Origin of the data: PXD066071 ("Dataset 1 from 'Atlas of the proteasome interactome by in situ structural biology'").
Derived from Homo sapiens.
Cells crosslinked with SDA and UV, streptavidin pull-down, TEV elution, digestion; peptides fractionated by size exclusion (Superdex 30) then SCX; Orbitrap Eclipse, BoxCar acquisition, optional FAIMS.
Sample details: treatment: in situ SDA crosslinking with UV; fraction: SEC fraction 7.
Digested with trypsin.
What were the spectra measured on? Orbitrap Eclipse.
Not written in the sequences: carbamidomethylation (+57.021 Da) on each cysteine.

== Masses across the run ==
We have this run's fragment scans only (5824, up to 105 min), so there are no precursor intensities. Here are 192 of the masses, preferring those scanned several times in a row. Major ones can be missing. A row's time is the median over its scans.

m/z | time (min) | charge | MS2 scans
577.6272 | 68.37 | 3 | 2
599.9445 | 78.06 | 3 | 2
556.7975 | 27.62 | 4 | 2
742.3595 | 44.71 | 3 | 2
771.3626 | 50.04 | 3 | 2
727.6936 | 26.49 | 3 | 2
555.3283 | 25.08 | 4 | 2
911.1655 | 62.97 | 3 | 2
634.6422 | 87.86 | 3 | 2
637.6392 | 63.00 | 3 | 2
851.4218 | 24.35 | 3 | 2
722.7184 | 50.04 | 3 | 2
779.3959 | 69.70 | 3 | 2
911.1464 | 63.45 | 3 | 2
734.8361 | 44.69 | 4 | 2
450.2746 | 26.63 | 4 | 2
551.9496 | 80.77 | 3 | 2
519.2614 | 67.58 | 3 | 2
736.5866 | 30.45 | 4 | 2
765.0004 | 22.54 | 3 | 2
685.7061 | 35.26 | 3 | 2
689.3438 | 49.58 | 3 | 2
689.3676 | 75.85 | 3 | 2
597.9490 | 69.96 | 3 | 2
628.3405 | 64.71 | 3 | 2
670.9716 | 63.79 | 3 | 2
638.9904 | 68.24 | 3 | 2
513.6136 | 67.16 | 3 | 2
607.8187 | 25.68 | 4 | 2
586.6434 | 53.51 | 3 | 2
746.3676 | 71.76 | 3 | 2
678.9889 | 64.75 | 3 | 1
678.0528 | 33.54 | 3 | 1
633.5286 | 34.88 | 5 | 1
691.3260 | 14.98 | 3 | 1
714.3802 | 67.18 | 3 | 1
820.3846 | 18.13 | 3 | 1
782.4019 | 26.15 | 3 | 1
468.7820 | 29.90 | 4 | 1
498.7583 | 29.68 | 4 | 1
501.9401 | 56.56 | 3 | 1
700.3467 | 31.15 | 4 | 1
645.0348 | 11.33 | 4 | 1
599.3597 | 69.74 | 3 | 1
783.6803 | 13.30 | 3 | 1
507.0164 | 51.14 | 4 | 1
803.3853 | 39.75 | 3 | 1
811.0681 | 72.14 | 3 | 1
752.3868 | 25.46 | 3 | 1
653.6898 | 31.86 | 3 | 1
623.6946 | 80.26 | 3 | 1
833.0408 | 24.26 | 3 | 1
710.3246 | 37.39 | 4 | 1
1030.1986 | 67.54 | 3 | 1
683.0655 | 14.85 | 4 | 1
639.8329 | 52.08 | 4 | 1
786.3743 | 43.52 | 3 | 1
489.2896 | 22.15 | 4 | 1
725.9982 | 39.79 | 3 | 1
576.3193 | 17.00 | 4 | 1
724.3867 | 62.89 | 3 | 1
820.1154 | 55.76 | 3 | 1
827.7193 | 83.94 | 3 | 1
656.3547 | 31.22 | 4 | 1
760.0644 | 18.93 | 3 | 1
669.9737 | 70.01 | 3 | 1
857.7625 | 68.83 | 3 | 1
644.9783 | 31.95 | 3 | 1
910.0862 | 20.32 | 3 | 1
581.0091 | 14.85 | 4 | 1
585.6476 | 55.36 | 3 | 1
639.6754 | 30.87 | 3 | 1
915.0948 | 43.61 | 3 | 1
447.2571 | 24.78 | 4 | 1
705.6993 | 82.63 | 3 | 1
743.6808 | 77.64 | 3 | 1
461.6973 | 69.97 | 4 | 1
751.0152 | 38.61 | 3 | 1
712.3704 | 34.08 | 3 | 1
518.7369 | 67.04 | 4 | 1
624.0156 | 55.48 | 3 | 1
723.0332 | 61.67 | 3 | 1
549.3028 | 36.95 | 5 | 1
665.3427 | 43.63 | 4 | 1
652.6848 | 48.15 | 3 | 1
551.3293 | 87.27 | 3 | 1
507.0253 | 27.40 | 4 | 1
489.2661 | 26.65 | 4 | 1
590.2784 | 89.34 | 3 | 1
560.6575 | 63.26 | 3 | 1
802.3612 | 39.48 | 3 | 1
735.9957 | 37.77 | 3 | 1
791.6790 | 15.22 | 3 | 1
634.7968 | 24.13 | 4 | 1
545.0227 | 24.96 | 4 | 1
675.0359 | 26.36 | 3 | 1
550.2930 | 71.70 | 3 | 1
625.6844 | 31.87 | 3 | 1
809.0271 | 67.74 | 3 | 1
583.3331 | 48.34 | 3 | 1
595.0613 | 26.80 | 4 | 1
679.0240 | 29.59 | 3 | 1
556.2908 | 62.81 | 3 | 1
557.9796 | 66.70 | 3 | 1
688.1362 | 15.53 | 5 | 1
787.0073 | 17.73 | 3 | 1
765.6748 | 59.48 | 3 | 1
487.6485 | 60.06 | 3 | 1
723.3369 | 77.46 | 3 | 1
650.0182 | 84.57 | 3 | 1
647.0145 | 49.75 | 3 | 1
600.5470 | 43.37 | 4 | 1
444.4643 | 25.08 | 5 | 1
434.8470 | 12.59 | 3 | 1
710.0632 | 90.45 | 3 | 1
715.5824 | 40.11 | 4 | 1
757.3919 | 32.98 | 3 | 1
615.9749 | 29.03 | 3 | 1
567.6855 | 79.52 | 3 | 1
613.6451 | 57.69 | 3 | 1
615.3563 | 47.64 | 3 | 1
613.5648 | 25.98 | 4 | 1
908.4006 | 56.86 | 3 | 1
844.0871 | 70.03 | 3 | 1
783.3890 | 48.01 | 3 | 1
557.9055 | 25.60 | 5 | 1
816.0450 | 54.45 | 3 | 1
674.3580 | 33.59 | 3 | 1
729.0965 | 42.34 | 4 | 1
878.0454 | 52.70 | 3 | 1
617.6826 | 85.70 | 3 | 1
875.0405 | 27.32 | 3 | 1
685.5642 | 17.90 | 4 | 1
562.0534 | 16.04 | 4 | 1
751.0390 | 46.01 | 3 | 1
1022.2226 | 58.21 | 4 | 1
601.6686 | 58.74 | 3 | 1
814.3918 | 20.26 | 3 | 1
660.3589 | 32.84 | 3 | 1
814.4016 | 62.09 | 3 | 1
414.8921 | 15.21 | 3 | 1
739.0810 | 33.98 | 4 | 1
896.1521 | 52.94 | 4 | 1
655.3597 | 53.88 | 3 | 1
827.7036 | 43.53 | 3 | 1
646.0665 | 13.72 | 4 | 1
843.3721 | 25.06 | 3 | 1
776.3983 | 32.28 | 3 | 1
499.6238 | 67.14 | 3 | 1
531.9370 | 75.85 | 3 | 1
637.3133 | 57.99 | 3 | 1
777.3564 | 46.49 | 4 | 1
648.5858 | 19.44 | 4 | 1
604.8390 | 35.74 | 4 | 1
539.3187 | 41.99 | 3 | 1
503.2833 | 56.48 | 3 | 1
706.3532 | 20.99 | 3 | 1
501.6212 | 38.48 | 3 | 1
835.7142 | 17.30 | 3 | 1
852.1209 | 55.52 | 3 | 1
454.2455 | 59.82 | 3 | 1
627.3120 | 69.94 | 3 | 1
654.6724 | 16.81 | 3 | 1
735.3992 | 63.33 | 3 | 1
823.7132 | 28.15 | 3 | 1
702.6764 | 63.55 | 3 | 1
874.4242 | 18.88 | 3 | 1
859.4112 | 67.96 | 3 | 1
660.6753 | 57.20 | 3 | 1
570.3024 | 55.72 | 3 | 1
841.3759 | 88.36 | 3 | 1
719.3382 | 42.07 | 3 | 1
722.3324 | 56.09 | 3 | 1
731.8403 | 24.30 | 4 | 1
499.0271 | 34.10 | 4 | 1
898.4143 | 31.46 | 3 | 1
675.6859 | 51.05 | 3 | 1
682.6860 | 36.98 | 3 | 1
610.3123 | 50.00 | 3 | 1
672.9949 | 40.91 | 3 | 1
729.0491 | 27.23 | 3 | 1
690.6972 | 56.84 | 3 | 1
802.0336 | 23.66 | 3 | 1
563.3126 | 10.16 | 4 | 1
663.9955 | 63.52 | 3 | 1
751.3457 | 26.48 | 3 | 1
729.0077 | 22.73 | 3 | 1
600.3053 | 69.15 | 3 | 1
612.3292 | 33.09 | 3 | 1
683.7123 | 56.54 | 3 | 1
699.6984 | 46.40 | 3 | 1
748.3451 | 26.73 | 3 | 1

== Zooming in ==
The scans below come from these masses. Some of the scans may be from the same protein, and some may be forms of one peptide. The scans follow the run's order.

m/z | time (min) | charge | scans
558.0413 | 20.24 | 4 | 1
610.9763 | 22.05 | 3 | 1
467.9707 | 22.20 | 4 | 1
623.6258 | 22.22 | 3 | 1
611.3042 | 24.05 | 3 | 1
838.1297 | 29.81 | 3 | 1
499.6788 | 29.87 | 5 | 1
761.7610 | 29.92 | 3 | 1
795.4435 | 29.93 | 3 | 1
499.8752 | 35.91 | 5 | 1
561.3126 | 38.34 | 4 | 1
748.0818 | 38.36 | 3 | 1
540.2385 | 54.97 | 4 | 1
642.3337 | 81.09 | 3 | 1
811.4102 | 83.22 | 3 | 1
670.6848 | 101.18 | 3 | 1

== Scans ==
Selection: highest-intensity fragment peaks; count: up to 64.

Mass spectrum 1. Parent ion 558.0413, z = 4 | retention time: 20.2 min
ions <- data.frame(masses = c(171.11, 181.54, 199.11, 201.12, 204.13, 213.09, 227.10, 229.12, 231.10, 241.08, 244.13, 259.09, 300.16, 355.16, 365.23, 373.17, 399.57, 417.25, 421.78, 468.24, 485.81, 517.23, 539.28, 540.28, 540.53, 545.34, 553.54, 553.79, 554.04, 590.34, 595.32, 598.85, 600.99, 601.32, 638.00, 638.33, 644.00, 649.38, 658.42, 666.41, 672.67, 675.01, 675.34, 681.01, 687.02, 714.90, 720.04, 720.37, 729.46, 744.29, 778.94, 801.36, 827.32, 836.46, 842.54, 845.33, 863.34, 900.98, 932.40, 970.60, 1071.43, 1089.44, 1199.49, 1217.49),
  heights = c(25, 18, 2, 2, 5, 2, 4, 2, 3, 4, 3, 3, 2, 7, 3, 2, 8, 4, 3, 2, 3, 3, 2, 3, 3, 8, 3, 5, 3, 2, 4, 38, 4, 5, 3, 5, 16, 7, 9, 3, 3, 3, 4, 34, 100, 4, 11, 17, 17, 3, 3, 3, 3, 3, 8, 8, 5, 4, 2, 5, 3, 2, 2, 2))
Marked peaks: y2 +GK at 204.13 | y4 +NV at 417.25 | y5 +K at 545.34 | y6 +I at 658.42 | y7 +A at 729.46 | y7^2 at 365.23 | y8 +L at 842.54 | y8^2 at 421.78 | y9 +Q at 970.60 | y9^2 at 485.81 | y11^2 +PE at 598.85 | y11^3 at 399.57 | y12^2 +T at 649.38 | y13^2 +M at 714.90 | y14^2 +K at 778.94 | y15^2 +D at 836.46 | y16^2 +E at 900.98 | y16^3 at 600.99 | y17^3 +E at 644.00 | y18^3 +E at 687.02 | y19^3 +V at 720.04 | y19^4 at 540.28 | b2 +AV at 171.11 | b3 +E at 300.16 | b7 at 801.36 | b8 +M at 932.40 | b9^2 +T at 517.23 | y11-NH3^2 at 590.34 | prec-H2O^4 at 553.54 | prec-NH3^4 at 553.79 | int TP at 199.11 | int VE-CO at 201.12 | int PE at 227.10 | int VE at 229.12 | int EE-CO at 231.10 | int EE-H2O at 241.08 | int DK at 244.13 | int EE at 259.09 | int PEQ at 355.16 | int EDK at 373.17 | int PEQL at 468.24 | int PEQLA at 539.28 | y19^4 iso1 at 540.53 | prec-NH3^4 iso1 at 554.04 | y16^3 iso1 at 601.32 | y19^3 iso1 at 720.37
Candidate sequences: {"AVEEEDKMTPEQLAIKNVGK": "99%"}
From: 26S proteasome non-ATPase regulatory subunit 14 (PSMD14, O00487)

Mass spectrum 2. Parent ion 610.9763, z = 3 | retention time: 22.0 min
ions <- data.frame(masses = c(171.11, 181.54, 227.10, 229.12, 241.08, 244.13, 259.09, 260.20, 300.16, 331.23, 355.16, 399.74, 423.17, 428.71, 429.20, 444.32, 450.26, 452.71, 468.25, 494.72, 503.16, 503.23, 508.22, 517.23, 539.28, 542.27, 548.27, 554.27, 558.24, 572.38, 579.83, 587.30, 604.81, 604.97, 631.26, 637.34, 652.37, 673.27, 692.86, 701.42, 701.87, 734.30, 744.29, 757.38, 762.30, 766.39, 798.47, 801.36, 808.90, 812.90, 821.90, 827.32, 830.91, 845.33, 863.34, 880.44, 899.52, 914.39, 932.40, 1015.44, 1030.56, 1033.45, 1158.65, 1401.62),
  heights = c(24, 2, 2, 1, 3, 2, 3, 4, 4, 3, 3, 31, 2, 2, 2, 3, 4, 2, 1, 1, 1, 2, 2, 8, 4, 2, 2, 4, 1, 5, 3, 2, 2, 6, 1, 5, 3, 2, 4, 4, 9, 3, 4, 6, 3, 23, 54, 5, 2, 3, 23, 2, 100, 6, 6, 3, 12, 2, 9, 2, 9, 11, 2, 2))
Compared with scan 1, this peptide measures about 398.23 Da lighter. Recurring here: that scan's b2, b3, b7, b8 and b9^2. Shifted by that mass, divided by the ion's charge: scan 1's y6 to 260.20 (y2 here), y7 to 331.23 (y3 here), y8 to 444.32 (y4 here), y9 to 572.38 (y5 here), y11^2 to 399.74 (y7^2 here).
Marked peaks: y2 +IK at 260.20 | y3 +A at 331.23 | y4 +L at 444.32 | y5 +Q at 572.38 | y6 +E at 701.42 | y7 +P at 798.47 | y7^2 at 399.74 | y8 +T at 899.52 | y8^2 at 450.26 | y9 +M at 1030.56 | y10 +K at 1158.65 | y10^2 at 579.83 | y11^2 +D at 637.34 | y12^2 +E at 701.87 | y13^2 +E at 766.39 | y14^2 +E at 830.91 | y14^3 at 554.27 | y15^2 +V at 880.44 | y15^3 at 587.30 | b2 +AV at 171.11 | b3 +E at 300.16 | b4 +E at 429.20 | b5 +E at 558.24 | b6 +D at 673.27 | b7 +K at 801.36 | b8 +M at 932.40 | b9 +T at 1033.45 | b9^2 at 517.23 | y12-H2O^2 at 692.86 | y13-H2O^2 at 757.38 | y14-H2O^2 at 821.90 | b8-H2O at 914.39 | b9-H2O at 1015.44 | b9-H2O^2 at 508.22 | prec-H2O^3 at 604.97 | int PE at 227.10 | int VE at 229.12 | int EE-H2O at 241.08 | int DK at 244.13 | int EE at 259.09 | int PEQ at 355.16 | int PEQL at 468.25 | int EEED at 503.16 | int PEQLA at 539.28 | int PEQLAI at 652.37
Candidate sequences: {"AVEEEDKMTPEQLAIK": "99%"}
From: 26S proteasome non-ATPase regulatory subunit 14 (PSMD14, O00487)

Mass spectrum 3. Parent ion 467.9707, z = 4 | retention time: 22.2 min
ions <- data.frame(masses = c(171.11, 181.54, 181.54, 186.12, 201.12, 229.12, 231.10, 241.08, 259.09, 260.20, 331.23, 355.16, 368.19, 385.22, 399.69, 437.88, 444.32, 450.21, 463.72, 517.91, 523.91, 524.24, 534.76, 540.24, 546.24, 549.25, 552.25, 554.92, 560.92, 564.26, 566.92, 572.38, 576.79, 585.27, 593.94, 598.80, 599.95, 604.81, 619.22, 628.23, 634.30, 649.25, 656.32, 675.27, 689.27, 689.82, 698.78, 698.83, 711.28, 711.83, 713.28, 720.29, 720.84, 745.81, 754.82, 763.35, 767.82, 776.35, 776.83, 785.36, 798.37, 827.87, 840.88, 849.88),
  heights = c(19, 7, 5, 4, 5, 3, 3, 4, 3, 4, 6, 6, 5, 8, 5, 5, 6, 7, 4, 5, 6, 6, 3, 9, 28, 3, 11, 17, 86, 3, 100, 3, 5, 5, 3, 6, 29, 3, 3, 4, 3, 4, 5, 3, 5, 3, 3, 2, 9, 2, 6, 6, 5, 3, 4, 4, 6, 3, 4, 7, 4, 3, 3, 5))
Against scan 2, the neutral mass is about 37.95 Da heavier. Recurring here: scan 2's b2, y2, y3, y4 and y5. Moved by the same mass, divided by the ion's charge: that scan's y10^2 to 598.80, y11^2 to 656.32, y12^2 to 720.84, y13^2 to 785.36, y14^2 to 849.88.
Marked peaks: y2 +IK at 260.20 | y3 +A at 331.23 | y4 +L at 444.32 | y5 +Q at 572.38 | y9^2 at 534.76 | y10^2 +K at 598.80 | y11^2 +D at 656.32 | y11^3 at 437.88 | y12^2 +E at 720.84 | y13^2 +E at 785.36 | y13^3 at 523.91 | y14^2 +E at 849.88 | y14^3 at 566.92 | y15^3 +V at 599.95 | y15^4 at 450.21 | b2 +AV at 171.11 | b11^2 at 649.25 | b12^2 +Q at 713.28 | y12-H2O^2 at 711.83 | y13-H2O^2 at 776.35 | y14-H2O^2 at 840.88 | prec-NH3^4 at 463.72 | int VE-CO at 201.12 | int VE at 229.12 | int EE-CO at 231.10 | int EE-H2O at 241.08 | int EE at 259.09 | y13^3 iso1 at 524.24
Candidate sequences: {"AVEEEDKMTPEQLAIK and a calcium ion in place of two protons (+37.947 Da), position not fixed by the fragments": "90%"}
From: 26S proteasome non-ATPase regulatory subunit 14 (PSMD14, O00487)

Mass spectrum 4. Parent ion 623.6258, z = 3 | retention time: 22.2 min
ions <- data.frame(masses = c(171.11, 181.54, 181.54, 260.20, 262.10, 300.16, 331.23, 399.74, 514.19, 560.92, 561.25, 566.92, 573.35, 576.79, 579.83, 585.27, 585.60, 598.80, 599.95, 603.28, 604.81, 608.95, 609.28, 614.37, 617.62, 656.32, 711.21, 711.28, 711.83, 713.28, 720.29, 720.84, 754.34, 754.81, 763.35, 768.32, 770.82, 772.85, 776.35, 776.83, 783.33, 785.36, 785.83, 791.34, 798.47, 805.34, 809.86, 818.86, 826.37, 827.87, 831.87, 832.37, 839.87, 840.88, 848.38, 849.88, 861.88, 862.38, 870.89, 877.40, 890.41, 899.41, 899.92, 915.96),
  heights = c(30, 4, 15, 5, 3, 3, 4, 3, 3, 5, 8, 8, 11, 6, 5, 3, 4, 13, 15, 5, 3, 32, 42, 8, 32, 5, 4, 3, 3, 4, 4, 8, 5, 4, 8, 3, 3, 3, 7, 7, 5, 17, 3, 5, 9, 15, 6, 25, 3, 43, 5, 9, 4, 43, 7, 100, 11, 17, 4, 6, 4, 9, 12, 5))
The same neutral mass as scan 3, in a different charge state and at about the same time. A modification may sit on another residue here, which would move the fragments between the two sites. The peaks in common include that scan's y2, y3, y11^2, y12^2, y13^2, y14^2, y14^3 and y15^3.
Marked peaks: y2 +IK at 260.20 | y3 +A at 331.23 | y7 at 798.47 | y7^2 at 399.74 | y10^2 +KMT at 579.83 | y11^2 +D[+37.9469] at 656.32 | y12^2 +E at 720.84 | y13^2 +E at 785.36 | y14^2 +E at 849.88 | y14^3 at 566.92 | y15^2 +V at 899.41 | y15^3 at 599.95 | b2 +AV at 171.11 | b3 +E at 300.16 | b6 +EED[+37.9469] at 711.21 | b12^2 at 713.28 | b14^2 +LA at 805.34 | b15^2 +I at 861.88 | y12-H2O^2 at 711.83 | y13-H2O^2 at 776.35 | y14-H2O^2 at 840.88 | y15-H2O^2 at 890.41 | prec-H2O^3 at 617.62 | b15^2 iso1 at 862.38 | y15^2 iso1 at 899.92
Candidate sequences: {"AVEEEDKMTPEQLAIK, carrying a calcium ion in place of two protons (+37.947 Da) at an undetermined site": "90%"}
From: 26S proteasome non-ATPase regulatory subunit 14 (PSMD14, O00487)

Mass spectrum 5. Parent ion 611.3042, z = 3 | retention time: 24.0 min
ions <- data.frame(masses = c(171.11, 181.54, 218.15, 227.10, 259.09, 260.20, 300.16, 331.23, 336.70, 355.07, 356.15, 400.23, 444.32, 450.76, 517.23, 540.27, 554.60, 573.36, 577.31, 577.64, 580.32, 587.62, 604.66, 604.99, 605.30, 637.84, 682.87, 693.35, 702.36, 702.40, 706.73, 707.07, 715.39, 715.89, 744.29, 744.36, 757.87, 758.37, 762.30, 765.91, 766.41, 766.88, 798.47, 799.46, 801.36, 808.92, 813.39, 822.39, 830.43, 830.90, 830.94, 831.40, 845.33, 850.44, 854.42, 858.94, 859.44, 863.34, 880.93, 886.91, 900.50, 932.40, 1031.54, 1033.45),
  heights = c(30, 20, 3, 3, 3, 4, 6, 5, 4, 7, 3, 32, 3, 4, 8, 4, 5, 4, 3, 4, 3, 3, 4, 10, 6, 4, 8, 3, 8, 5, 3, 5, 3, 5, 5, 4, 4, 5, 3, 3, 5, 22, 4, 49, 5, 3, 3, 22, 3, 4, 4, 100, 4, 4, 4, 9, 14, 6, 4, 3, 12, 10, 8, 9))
Against scan 2, this peptide measures about 0.98 Da heavier. Shared peaks include that scan's b3, b7, b8, b9, b9^2, y2, y3 and y4. Moved by the same mass, divided by the ion's charge: that scan's y5 to 573.36, y6 to 702.40, y7 to 799.46, y7^2 to 400.23, y8 to 900.50.
Marked peaks: y2 +IK at 260.20 | y3 +A at 331.23 | y4 +L at 444.32 | y5 +Q[+0.9840] at 573.36 | y6 +E at 702.40 | y7 +P at 799.46 | y7^2 at 400.23 | y8 +T at 900.50 | y8^2 at 450.76 | y9 +M at 1031.54 | y10^2 +K at 580.32 | y11^2 +D at 637.84 | y12^2 +E at 702.36 | y13^2 +E at 766.88 | y14^2 +E at 831.40 | y14^3 at 554.60 | y15^2 +V at 880.93 | y15^3 at 587.62 | b2 +AV at 171.11 | b3 +E at 300.16 | b7 at 801.36 | b8 +M at 932.40 | b9 +T at 1033.45 | b9^2 at 517.23 | y12-H2O^2 at 693.35 | y13-H2O^2 at 757.87 | y14-H2O^2 at 822.39 | prec-H2O^3 at 605.30 | int PE at 227.10 | int EE at 259.09 | int PEQ[+0.9840] at 356.15 | int PEQ[+0.9840]LA at 540.27 | y13-H2O^2 iso1 at 758.37
Candidate sequences: {"AVEEEDKMTPEQ[+0.9840]LAIK": "99%"}
From: 26S proteasome non-ATPase regulatory subunit 14 (PSMD14, O00487)

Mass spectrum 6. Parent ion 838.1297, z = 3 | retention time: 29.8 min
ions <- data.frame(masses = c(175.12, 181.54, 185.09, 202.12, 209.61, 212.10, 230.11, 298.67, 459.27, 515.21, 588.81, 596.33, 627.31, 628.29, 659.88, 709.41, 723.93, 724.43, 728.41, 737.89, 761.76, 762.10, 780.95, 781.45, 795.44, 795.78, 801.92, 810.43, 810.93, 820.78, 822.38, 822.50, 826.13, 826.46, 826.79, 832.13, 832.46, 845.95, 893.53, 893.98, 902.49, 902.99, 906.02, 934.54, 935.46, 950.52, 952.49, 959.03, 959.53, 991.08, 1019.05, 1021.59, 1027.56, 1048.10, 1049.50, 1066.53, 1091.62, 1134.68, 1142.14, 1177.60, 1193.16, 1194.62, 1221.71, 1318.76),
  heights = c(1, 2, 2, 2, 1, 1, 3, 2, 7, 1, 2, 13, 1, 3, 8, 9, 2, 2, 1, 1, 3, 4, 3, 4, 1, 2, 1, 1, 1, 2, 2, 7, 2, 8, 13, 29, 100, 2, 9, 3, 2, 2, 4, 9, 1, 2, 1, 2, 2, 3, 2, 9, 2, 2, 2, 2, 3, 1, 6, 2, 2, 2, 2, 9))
Marked peaks: y1 +R at 175.12 | y4 +GLN at 459.27 | y5 +H at 596.33 | y5^2 at 298.67 | y6 +I at 709.41 | y7 +L at 822.50 | y8 +A at 893.53 | y9 +Q at 1021.59 | y10 +I at 1134.68 | y11 +S at 1221.71 | y12 +P at 1318.76 | y12^2 at 659.88 | y13^2 +K at 723.93 | y14^2 +N at 780.95 | y16^2 +HL at 906.02 | y17^2 +G at 934.54 | y18^2 +L at 991.08 | y19^2 +N at 1048.10 | y20^2 +S at 1091.62 | y21^2 +T at 1142.14 | y21^3 at 761.76 | y22^3 +T at 795.44 | b2 +QT at 230.11 | b9 at 952.49 | b10 +N at 1066.53 | b11 +K at 1194.62 | b15^2 at 810.43 | b16^2 +A at 845.95 | b17^2 +L at 902.49 | b18^2 +I at 959.03 | b19^2 +H at 1027.56 | b2-H2O at 212.10 | b5-NH3 at 515.21 | b6-H2O at 627.31 | b6-NH3 at 628.29 | b8-NH3 at 822.38 | b9-NH3 at 935.46 | b10-NH3 at 1049.50 | b11-NH3 at 1177.60 | b11-H2O^2 at 588.81 | b14-NH3^2 at 737.89 | b15-NH3^2 at 801.92 | b17-NH3^2 at 893.98 | b18-NH3^2 at 950.52 | b19-NH3^2 at 1019.05 | a2 at 202.12 | prec-H2O^3 at 832.13 | prec-NH3^3 at 832.46 | int PS at 185.09 | y13^2 iso1 at 724.43 | y21^3 iso1 at 762.10 | y14^2 iso1 at 781.45 | y22^3 iso1 at 795.78 | b15^2 iso1 at 810.93 | b17^2 iso1 at 902.99 | b18^2 iso1 at 959.53
Candidate sequences: {"QTTSNLGHLNKPSIQALIHGLNR": "99%"}
From: 26S proteasome non-ATPase regulatory subunit 14 (PSMD14, O00487)

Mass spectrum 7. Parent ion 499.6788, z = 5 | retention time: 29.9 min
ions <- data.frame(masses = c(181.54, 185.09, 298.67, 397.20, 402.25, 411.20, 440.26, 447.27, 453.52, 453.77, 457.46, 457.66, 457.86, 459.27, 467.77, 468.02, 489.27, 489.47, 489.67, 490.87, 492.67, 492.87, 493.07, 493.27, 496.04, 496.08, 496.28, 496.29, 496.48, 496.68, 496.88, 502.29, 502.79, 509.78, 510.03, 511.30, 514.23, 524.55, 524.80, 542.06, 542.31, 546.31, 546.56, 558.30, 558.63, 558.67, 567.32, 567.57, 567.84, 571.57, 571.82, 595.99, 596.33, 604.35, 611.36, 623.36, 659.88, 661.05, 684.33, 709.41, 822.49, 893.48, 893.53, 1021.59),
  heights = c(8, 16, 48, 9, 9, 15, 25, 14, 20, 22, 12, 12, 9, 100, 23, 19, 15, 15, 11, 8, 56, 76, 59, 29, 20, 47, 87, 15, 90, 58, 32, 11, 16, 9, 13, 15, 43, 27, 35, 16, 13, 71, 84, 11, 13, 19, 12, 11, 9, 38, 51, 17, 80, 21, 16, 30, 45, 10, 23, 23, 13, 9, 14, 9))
Marked peaks: y3 +LNR at 402.25 | y4 +G at 459.27 | y5 +H at 596.33 | y5^2 at 298.67 | y6 +I at 709.41 | y7 +L at 822.49 | y8 +A at 893.53 | y8^2 at 447.27 | y9 +Q at 1021.59 | y9^2 at 511.30 | y10^2 +I at 567.84 | y11^2 +S at 611.36 | y12^2 +P at 659.88 | y12^3 at 440.26 | y15^3 +LNK at 558.67 | y16^3 +H at 604.35 | y17^3 +G at 623.36 | y18^3 +L at 661.05 | y21^5 +TSN at 457.46 | b5 at 514.23 | b7 +LG at 684.33 | b8^2 +H at 411.20 | b16^3 at 558.30 | b17^2 +L at 893.48 | b17^3 at 595.99 | y9-NH3^2 at 502.79 | prec-H2O^5 at 496.08 | prec-NH3^5 at 496.28 | int T[-18.0106]T at 185.09 | y21^5 iso1 at 457.66 | y21^5 iso2 at 457.86 | prec-NH3^5 iso1 at 496.48 | prec-NH3^5 iso2 at 496.68 | prec-NH3^5 iso3 at 496.88 | b16^3 iso1 at 558.63
Candidate sequences: {"QT[-18.0106]TSNLGHLNKPSIQALIHGLNR": "35%", "QTT[-18.0106]SNLGHLNKPSIQALIHGLNR": "30%", "QTTS[-18.0106]NLGHLNKPSIQALIHGLNR": "15%"}
From: 26S proteasome non-ATPase regulatory subunit 14 (PSMD14, O00487), if the peptide is right

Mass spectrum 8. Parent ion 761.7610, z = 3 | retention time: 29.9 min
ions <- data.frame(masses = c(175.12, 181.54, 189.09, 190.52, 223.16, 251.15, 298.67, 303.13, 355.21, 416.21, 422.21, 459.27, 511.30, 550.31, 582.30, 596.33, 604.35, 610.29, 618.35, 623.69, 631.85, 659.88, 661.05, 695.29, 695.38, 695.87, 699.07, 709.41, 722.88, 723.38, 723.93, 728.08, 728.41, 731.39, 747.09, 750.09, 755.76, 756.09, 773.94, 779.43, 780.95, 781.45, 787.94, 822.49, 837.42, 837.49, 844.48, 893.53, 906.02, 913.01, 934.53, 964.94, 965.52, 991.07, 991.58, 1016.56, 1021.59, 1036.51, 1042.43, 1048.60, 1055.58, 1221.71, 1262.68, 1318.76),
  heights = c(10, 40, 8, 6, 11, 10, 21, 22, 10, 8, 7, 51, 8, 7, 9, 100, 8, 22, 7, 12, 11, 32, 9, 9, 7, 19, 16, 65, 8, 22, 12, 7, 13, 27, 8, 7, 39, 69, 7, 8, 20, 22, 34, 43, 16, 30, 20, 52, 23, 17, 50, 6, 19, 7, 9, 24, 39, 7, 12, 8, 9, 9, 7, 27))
Against scan 6, this peptide measures about 229.11 Da lighter. Recurring here: scan 6's y11, y12, y12^2, y13^2, y14^2, y16^2, y17^2 and y18^2. Moved by the same mass, divided by the ion's charge: that scan's b9 to 723.38 (b7 here), b10 to 837.42 (b8 here), b11 to 965.52 (b9 here), b15^2 to 695.87 (b13^2 here), b16^2 to 731.39 (b14^2 here).
Marked peaks: y1 +R at 175.12 | y4 +GLN at 459.27 | y5 +H at 596.33 | y5^2 at 298.67 | y6 +I at 709.41 | y6^2 at 355.21 | y7 +L at 822.49 | y8 +A at 893.53 | y9 +Q at 1021.59 | y9^2 at 511.30 | y11 +SI at 1221.71 | y12 +P at 1318.76 | y12^2 at 659.88 | y13^2 +K at 723.93 | y14^2 +N at 780.95 | y15^2 +L at 837.49 | y16^2 +H at 906.02 | y17^2 +G at 934.53 | y18^2 +L at 991.07 | y18^3 at 661.05 | y19^3 +N at 699.07 | y20^3 +S at 728.08 | b2 +TS at 189.09 | b3 +N at 303.13 | b4 +L at 416.21 | b6 +GH at 610.29 | b7 +L at 723.38 | b8 +N at 837.42 | b9 +K at 965.52 | b12 +PSI at 1262.68 | b12^2 at 631.85 | b13^2 +Q at 695.87 | b14^2 +A at 731.39 | b15^2 +L at 787.94 | b16^2 +I at 844.48 | b17^2 +H at 913.01 | b14-NH3^2 at 722.88 | b15-NH3^2 at 779.43 | a6 at 582.30 | a7 at 695.38 | prec-H2O^3 at 755.76 | prec-NH3^3 at 756.09 | int HL-CO at 223.16 | int HL at 251.15 | int NLGH at 422.21 | y20^3 iso1 at 728.41 | y14^2 iso1 at 781.45 | y18^2 iso1 at 991.58
Candidate sequences: {"TSNLGHLNKPSIQALIHGLNR": "99%"}
From: 26S proteasome non-ATPase regulatory subunit 14 (PSMD14, O00487)

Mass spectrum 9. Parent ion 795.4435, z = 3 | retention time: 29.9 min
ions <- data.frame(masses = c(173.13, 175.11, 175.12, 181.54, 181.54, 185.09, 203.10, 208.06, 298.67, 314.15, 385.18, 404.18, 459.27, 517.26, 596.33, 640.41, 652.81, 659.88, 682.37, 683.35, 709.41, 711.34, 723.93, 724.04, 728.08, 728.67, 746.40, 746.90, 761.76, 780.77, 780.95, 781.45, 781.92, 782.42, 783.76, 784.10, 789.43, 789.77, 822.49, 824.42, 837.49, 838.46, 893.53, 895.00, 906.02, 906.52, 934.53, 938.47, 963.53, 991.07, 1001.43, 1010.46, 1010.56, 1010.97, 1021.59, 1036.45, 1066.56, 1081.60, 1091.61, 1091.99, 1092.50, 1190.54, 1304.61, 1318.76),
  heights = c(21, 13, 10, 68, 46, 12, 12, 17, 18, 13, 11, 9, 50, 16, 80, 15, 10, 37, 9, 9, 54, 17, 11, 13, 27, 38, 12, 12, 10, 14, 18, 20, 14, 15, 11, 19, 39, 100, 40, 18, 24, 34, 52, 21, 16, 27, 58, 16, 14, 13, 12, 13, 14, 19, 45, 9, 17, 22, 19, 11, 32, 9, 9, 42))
Against scan 8, this peptide measures about 101.05 Da heavier. Shared peaks include scan 8's y12^2, y13^2, y14^2, y15^2, y16^2, y17^2, y18^2 and y20^3. Moved by the same mass: that scan's b3 to 404.18 (b4 here), b4 to 517.26 (b5 here), b6 to 711.34 (b7 here), b7 to 824.42 (b8 here), b8 to 938.47 (b9 here).
Marked peaks: y1 +R at 175.12 | y4 +GLN at 459.27 | y5 +H at 596.33 | y5^2 at 298.67 | y6 +I at 709.41 | y7 +L at 822.49 | y8 +A at 893.53 | y9 +Q at 1021.59 | y12 +PSI at 1318.76 | y12^2 at 659.88 | y13^2 +K at 723.93 | y14^2 +N at 780.95 | y15^2 +L at 837.49 | y16^2 +H at 906.02 | y17^2 +G at 934.53 | y18^2 +L at 991.07 | y20^2 +SN at 1091.61 | y20^3 at 728.08 | y21^3 +T at 761.76 | b2 +TT at 203.10 | b4 +SN at 404.18 | b5 +L at 517.26 | b7 +GH at 711.34 | b8 +L at 824.42 | b9 +N at 938.47 | b10 +K at 1066.56 | b13^2 +PSI at 682.37 | b14^2 +Q at 746.40 | b15^2 +A at 781.92 | b16^2 +L at 838.46 | b17^2 +I at 895.00 | b18^2 +H at 963.53 | b2-H2O at 185.09 | a2 at 175.11 | a7 at 683.35 | prec-H2O^3 at 789.43 | prec-NH3^3 at 789.77 | b14^2 iso1 at 746.90 | y14^2 iso1 at 781.45 | b15^2 iso1 at 782.42 | y16^2 iso1 at 906.52
Candidate sequences: {"TTSNLGHLNKPSIQALIHGLNR": "99%"}
From: 26S proteasome non-ATPase regulatory subunit 14 (PSMD14, O00487)

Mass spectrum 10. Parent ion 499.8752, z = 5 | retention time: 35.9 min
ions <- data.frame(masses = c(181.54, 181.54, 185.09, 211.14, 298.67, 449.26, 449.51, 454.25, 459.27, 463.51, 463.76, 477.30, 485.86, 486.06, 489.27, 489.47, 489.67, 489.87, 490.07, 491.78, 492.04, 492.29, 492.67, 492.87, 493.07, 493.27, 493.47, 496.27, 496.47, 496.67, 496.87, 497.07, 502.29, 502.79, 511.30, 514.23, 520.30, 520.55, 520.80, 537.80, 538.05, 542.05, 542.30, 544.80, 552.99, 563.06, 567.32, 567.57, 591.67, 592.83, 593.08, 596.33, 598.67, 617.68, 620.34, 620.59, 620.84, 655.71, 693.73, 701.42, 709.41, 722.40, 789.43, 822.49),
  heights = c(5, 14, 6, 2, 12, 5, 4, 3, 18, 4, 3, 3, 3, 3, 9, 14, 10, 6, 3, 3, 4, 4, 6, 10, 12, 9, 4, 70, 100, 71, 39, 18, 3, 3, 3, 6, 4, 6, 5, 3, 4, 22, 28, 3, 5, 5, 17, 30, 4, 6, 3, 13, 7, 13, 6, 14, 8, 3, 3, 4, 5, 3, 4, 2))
Compared with scan 6, this peptide measures about 17.03 Da lighter. Recurring here: that scan's y4, y5, y5^2, y6 and y7.
Marked peaks: y4 at 459.27 | y5 +H at 596.33 | y5^2 at 298.67 | y6 +I at 709.41 | y7 +L at 822.49 | y9^2 +QA at 511.30 | y9-NH3^2 at 502.79 | a2 at 185.09 | prec-H2O^5 at 496.27 | prec-NH3^5 at 496.47 | prec-NH3^5 iso1 at 496.67 | prec-NH3^5 iso2 at 496.87 | prec-NH3^5 iso3 at 497.07
Candidate sequences: {"[-17.0265]-QTTSNLGHLNKPSIQALIHGLNR": "60%"}
From: 26S proteasome non-ATPase regulatory subunit 14 (PSMD14, O00487), if the peptide is right

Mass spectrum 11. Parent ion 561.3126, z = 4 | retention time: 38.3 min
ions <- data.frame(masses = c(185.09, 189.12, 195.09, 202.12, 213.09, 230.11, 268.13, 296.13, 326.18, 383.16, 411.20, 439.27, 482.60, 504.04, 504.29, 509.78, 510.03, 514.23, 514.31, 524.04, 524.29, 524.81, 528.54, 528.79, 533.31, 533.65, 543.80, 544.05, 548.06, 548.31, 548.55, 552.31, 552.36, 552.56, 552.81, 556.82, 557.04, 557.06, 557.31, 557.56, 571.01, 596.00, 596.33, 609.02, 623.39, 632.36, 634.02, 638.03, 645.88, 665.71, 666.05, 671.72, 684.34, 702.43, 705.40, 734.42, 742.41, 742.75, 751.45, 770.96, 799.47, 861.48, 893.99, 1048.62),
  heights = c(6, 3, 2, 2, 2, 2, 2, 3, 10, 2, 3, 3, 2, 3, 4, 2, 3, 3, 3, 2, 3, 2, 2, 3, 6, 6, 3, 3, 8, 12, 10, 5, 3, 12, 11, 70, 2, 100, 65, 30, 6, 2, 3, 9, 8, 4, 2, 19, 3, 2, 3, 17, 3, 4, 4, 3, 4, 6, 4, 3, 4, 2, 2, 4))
Against scan 6, this peptide measures about 270.15 Da lighter. The peaks in common include scan 6's b2. Shifted by that mass: that scan's y4 to 189.12 (y2 here), y5 to 326.18 (y3 here), y6 to 439.27 (y4 here), y7 to 552.36 (y5 here), y8 to 623.39 (y6 here).
Marked peaks: y2 +GL at 189.12 | y3 +H at 326.18 | y4 +I at 439.27 | y5 +L at 552.36 | y6 +A at 623.39 | y7 +Q at 751.45 | y10 +PSI at 1048.62 | y10^2 at 524.81 | y12^2 +NK at 645.88 | y13^2 +L at 702.43 | y14^2 +H at 770.96 | y14^3 at 514.31 | y15^2 +G at 799.47 | y15^3 at 533.31 | y16^3 +L at 571.01 | y17^3 +N at 609.02 | y18^3 +S at 638.03 | y19^3 +T at 671.72 | y19^4 at 504.04 | y20^3 +T at 705.40 | b2 +QT at 230.11 | y7-NH3 at 734.42 | b2-NH3 at 213.09 | b5-H2O at 514.23 | b7-H2O at 684.34 | b8-H2O^2 at 411.20 | a2 at 202.12 | prec-H2O^4 at 556.82 | prec-NH3^4 at 557.06 | int PS at 185.09 | int GH at 195.09 | y19^4 iso1 at 504.29 | y15^3 iso1 at 533.65
Candidate sequences: {"QTTSNLGHLNKPSIQALIHGL": "99%"}
From: 26S proteasome non-ATPase regulatory subunit 14 (PSMD14, O00487)

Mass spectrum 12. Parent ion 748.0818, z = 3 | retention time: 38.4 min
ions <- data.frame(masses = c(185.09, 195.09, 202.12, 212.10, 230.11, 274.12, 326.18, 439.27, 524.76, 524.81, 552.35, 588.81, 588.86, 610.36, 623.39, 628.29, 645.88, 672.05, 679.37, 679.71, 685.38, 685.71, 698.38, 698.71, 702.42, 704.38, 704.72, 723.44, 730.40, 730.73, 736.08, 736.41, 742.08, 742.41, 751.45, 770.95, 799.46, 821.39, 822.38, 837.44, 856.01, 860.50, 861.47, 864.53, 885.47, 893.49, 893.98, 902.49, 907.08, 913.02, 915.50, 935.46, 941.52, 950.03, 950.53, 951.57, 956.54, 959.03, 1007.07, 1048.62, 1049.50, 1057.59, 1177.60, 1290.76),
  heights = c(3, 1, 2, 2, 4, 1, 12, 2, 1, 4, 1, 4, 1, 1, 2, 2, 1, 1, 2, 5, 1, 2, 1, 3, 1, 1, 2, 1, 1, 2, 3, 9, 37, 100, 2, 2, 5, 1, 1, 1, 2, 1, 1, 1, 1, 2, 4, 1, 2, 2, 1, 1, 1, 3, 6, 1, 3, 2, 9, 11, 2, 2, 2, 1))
Same neutral mass as scan 11, at another charge and at about the same time. Recurring here: scan 11's y6, y7, y10, y10^2, y12^2, y13^2, y14^2 and y15^2.
Marked peaks: y3 +HGL at 326.18 | y4 +I at 439.27 | y5 +L at 552.35 | y6 +A at 623.39 | y7 +Q at 751.45 | y8 +I at 864.53 | y9 +S at 951.57 | y10 +P at 1048.62 | y10^2 at 524.81 | y11^2 +K at 588.86 | y12 +N at 1290.76 | y12^2 at 645.88 | y13^2 +L at 702.42 | y14^2 +H at 770.95 | y15^2 +G at 799.46 | y16^2 +L at 856.01 | y17^2 +N at 913.02 | y18^2 +S at 956.54 | y19^2 +T at 1007.07 | y20^2 +T at 1057.59 | b2 +QT at 230.11 | b17^2 at 902.49 | b18^2 +I at 959.03 | b2-H2O at 212.10 | b6-NH3 at 628.29 | b8-H2O at 821.39 | b8-NH3 at 822.38 | b9-NH3 at 935.46 | b10-NH3 at 1049.50 | b10-H2O^2 at 524.76 | b11-NH3 at 1177.60 | b11-H2O^2 at 588.81 | b16-NH3^2 at 837.44 | b17-H2O^2 at 893.49 | b17-NH3^2 at 893.98 | b18-H2O^2 at 950.03 | b18-NH3^2 at 950.53 | a2 at 202.12 | prec-H2O^3 at 742.08 | prec-NH3^3 at 742.41 | int PS at 185.09 | int GH at 195.09 | int PSIQAL at 610.36
Candidate sequences: {"QTTSNLGHLNKPSIQALIHGL": "99%"}
From: 26S proteasome non-ATPase regulatory subunit 14 (PSMD14, O00487)

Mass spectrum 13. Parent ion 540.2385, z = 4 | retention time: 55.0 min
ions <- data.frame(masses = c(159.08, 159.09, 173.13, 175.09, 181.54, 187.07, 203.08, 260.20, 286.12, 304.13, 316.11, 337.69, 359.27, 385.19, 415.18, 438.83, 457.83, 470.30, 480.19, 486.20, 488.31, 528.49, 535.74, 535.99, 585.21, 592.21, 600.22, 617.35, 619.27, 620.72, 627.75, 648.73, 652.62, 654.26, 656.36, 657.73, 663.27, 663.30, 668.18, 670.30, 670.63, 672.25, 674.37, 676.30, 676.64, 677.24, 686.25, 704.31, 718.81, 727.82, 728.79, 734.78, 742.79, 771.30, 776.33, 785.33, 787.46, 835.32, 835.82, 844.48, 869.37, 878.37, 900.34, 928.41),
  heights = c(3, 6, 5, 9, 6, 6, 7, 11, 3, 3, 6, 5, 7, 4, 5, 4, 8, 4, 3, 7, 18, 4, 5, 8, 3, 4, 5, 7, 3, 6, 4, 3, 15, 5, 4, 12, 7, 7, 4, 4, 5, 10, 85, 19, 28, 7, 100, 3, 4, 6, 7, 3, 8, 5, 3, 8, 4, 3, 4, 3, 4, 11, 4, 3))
Marked peaks: y2 +LK at 260.20 | y4 +DL at 488.31 | y5 +E at 617.35 | b9^2 at 620.72 | b12^2 +GLM at 771.30 | b13^2 +E at 835.82 | y4-H2O at 470.30 | prec-H2O^4 at 535.74 | prec-NH3^4 at 535.99
Candidate sequences: {"HM[+15.9949]YEVCQEM[+15.9949]GLMEDLLK": "60%", "HMYEVCQEM[+15.9949]GLM[+15.9949]EDLLK": "15%", "HM[+15.9949]YEVCQEMGLM[+15.9949]EDLLK": "15%"}
From: Protein ELYS (AHCTF1, Q8WYP5)

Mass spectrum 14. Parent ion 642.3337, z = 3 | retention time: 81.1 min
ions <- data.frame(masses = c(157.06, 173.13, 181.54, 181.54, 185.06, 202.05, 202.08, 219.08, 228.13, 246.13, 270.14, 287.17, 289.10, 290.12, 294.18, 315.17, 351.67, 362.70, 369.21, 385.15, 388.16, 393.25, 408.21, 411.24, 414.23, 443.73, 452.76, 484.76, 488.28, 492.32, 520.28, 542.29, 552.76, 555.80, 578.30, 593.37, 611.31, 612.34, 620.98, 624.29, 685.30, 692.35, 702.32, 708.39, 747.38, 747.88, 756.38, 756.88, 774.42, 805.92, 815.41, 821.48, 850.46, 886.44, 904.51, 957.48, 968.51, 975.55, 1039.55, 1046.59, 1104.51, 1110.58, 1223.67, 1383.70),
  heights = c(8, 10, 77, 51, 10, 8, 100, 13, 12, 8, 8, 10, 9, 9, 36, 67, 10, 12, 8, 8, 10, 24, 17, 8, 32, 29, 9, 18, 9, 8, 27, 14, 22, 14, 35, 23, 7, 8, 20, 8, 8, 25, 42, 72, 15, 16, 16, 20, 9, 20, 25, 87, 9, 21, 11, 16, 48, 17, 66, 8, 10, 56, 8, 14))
Marked peaks: y2 +FK at 294.18 | y3 +V at 393.25 | y4 +V at 492.32 | y5 +T at 593.37 | y6 +D at 708.39 | y7 +L at 821.48 | y7^2 at 411.24 | y8 +M[+15.9949] at 968.51 | y8^2 at 484.76 | y9 +A at 1039.55 | y9^2 at 520.28 | y10 +A at 1110.58 | y10^2 at 555.80 | y11 +L at 1223.67 | y11^2 at 612.34 | y12 +C at 1383.70 | y12^2 at 692.35 | y13^2 +Q at 756.38 | y14^2 +V at 805.92 | b2 +SN at 202.08 | b3 +I at 315.17 | b4 +V at 414.23 | b5 +Q at 542.29 | b6 +C at 702.32 | b7 +L at 815.41 | b8 +A at 886.44 | b9 +A at 957.48 | b10 +M[+15.9949] at 1104.51 | y8-CH4SO at 904.51 | y8-CH4SO^2 at 452.76 | y9-CH4SO at 975.55 | y9-CH4SO^2 at 488.28 | y10-CH4SO at 1046.59 | y13-H2O^2 at 747.38 | b2-NH3 at 185.06 | b6-NH3 at 685.30 | a3 at 287.17 | int AM[+15.9949] at 219.08 | int NI at 228.13 | int QC at 289.10 | int AAM[+15.9949] at 290.12 | int VQC at 388.16 | y13-H2O^2 iso1 at 747.88 | y13^2 iso1 at 756.88
Candidate sequences: {"SNIVQCLAAM[+15.9949]LDTVVFK": "99%"}
From: 26S proteasome non-ATPase regulatory subunit 14 (PSMD14, O00487)

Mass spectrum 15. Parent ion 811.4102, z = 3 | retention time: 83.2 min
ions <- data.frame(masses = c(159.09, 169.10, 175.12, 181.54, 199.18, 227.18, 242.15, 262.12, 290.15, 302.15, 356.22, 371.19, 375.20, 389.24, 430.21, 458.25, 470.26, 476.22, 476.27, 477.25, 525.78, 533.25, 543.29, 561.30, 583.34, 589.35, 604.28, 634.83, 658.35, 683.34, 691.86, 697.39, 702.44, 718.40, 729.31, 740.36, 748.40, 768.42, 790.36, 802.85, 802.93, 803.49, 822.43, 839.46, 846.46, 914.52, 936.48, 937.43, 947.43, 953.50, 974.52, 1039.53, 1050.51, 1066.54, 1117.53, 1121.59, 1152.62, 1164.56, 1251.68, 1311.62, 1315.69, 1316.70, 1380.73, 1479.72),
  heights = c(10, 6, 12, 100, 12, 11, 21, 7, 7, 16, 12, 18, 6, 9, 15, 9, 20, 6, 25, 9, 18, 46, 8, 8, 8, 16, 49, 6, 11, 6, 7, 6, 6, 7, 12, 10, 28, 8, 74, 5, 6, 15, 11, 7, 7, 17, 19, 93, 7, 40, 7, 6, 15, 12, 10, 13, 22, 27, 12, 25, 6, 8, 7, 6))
Marked peaks: y1 +R at 175.12 | y2 +D at 290.15 | y3 +W at 476.22 | y4 +G at 533.25 | y5 +A at 604.28 | y6 +W at 790.36 | y7 +F at 937.43 | y8 +L at 1050.51 | y9 +N at 1164.56 | y10 +F at 1311.62 | y12 +PA at 1479.72 | y12^2 at 740.36 | b2 +LL at 227.18 | b3 +E at 356.22 | b5 +LN at 583.34 | b6 +N at 697.39 | b7 +A at 768.42 | b8 +A at 839.46 | b9 +N at 953.50 | b11 +PA at 1121.59 | b8-NH3 at 822.43 | b9-NH3 at 936.48 | a2 at 199.18 | int PA at 169.10 | int FN at 262.12 | int FNL at 375.20 | int NPAF at 430.21 | int LELN at 470.26 | int PAFNL at 543.29 | W immonium at 159.09
Candidate sequences: {"LLELNNAANPAFNLFWAGWDR": "98%"}
From: Protease 1 (P15636, Achromobacter lyticus), a common contaminant

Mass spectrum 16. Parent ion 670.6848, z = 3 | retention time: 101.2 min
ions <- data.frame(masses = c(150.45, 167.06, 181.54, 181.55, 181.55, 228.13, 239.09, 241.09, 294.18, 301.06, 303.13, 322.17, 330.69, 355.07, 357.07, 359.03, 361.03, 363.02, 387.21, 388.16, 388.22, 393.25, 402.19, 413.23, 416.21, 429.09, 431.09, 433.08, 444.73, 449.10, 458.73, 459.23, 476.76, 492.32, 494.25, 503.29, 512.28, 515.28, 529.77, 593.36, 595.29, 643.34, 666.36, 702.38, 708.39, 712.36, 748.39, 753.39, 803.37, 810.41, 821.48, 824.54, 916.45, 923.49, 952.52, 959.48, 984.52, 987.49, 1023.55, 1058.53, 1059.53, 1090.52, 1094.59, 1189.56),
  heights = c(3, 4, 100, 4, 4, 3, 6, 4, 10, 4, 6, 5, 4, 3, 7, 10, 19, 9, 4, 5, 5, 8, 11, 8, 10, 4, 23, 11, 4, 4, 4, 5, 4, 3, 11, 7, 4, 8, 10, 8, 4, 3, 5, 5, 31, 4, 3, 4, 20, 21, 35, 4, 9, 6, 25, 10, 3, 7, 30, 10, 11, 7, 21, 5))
Compared with scan 14, the neutral mass is about 85.05 Da heavier. Shared peaks include scan 14's y2, y3, y4, y5, y6 and y7. Shifted by that mass: that scan's b10 to 1189.56 (b11 here).
Marked peaks: y2 +FK at 294.18 | y3 +V at 393.25 | y4 +V at 492.32 | y5 +T at 593.36 | y6 +D at 708.39 | y7 +L at 821.48 | y8 +M at 952.52 | y8^2 at 476.76 | y9 +A at 1023.55 | y9^2 at 512.28 | y10 +A at 1094.59 | y13^2 +QCL at 748.39 | b3 +TSN at 303.13 | b4 +I at 416.21 | b5 +V at 515.28 | b6 +Q at 643.34 | b7 +C at 803.37 | b8 +L at 916.45 | b9 +A at 987.49 | b10 +A at 1058.53 | b11 +M at 1189.56 | a4 at 388.22 | int NI at 228.13 | int VQC at 388.16 | b10 iso1 at 1059.53
Candidate sequences: {"TSNIVQCLAAMLDTVVFK": "99%"}
From: 26S proteasome non-ATPase regulatory subunit 14 (PSMD14, O00487)

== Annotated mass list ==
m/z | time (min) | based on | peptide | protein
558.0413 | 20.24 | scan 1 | AVEEEDKMTPEQLAIKNVGK | PSMD14
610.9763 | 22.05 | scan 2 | AVEEEDKMTPEQLAIK | PSMD14
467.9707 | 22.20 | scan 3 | AVEEEDKMTPEQLAIK, carrying a calcium ion in place of two protons (+37.947 Da) at an undetermined site | PSMD14
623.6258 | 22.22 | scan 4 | AVEEEDKMTPEQLAIK and a calcium ion in place of two protons (+37.947 Da), position not fixed by the fragments | PSMD14
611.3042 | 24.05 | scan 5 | AVEEEDKMTPEQ[+0.9840]LAIK | PSMD14
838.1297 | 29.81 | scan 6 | QTTSNLGHLNKPSIQALIHGLNR | PSMD14
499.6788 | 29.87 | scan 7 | QT[-18.0106]TSNLGHLNKPSIQALIHGLNR (only a guess) | PSMD14, if the peptide is right
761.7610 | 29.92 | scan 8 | TSNLGHLNKPSIQALIHGLNR | PSMD14
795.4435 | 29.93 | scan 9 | TTSNLGHLNKPSIQALIHGLNR | PSMD14
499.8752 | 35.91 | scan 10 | [-17.0265]-QTTSNLGHLNKPSIQALIHGLNR (uncertain) | PSMD14, if the peptide is right
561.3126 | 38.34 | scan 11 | QTTSNLGHLNKPSIQALIHGL | PSMD14
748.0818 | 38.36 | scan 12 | QTTSNLGHLNKPSIQALIHGL | PSMD14
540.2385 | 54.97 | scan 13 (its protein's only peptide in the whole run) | HM[+15.9949]YEVCQEM[+15.9949]GLMEDLLK (site uncertain) | AHCTF1 (rests on one peptide)
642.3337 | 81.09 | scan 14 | SNIVQCLAAM[+15.9949]LDTVVFK | PSMD14
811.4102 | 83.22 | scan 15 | LLELNNAANPAFNLFWAGWDR | Protease 1 (P15636) of Achromobacter lyticus, a contaminant
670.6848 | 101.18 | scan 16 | TSNIVQCLAAMLDTVVFK | PSMD14

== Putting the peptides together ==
- Scans 1, 2, 3, 4, 5, 6, 8, 9, 11, 12, 14 and 16: 8 peptides of 26S proteasome non-ATPase regulatory subunit 14 (PSMD14, O00487). These scans cover residues 176-198, 258-277 and 293-310 of its 310 residues. Scans 7 and 10 may belong here too.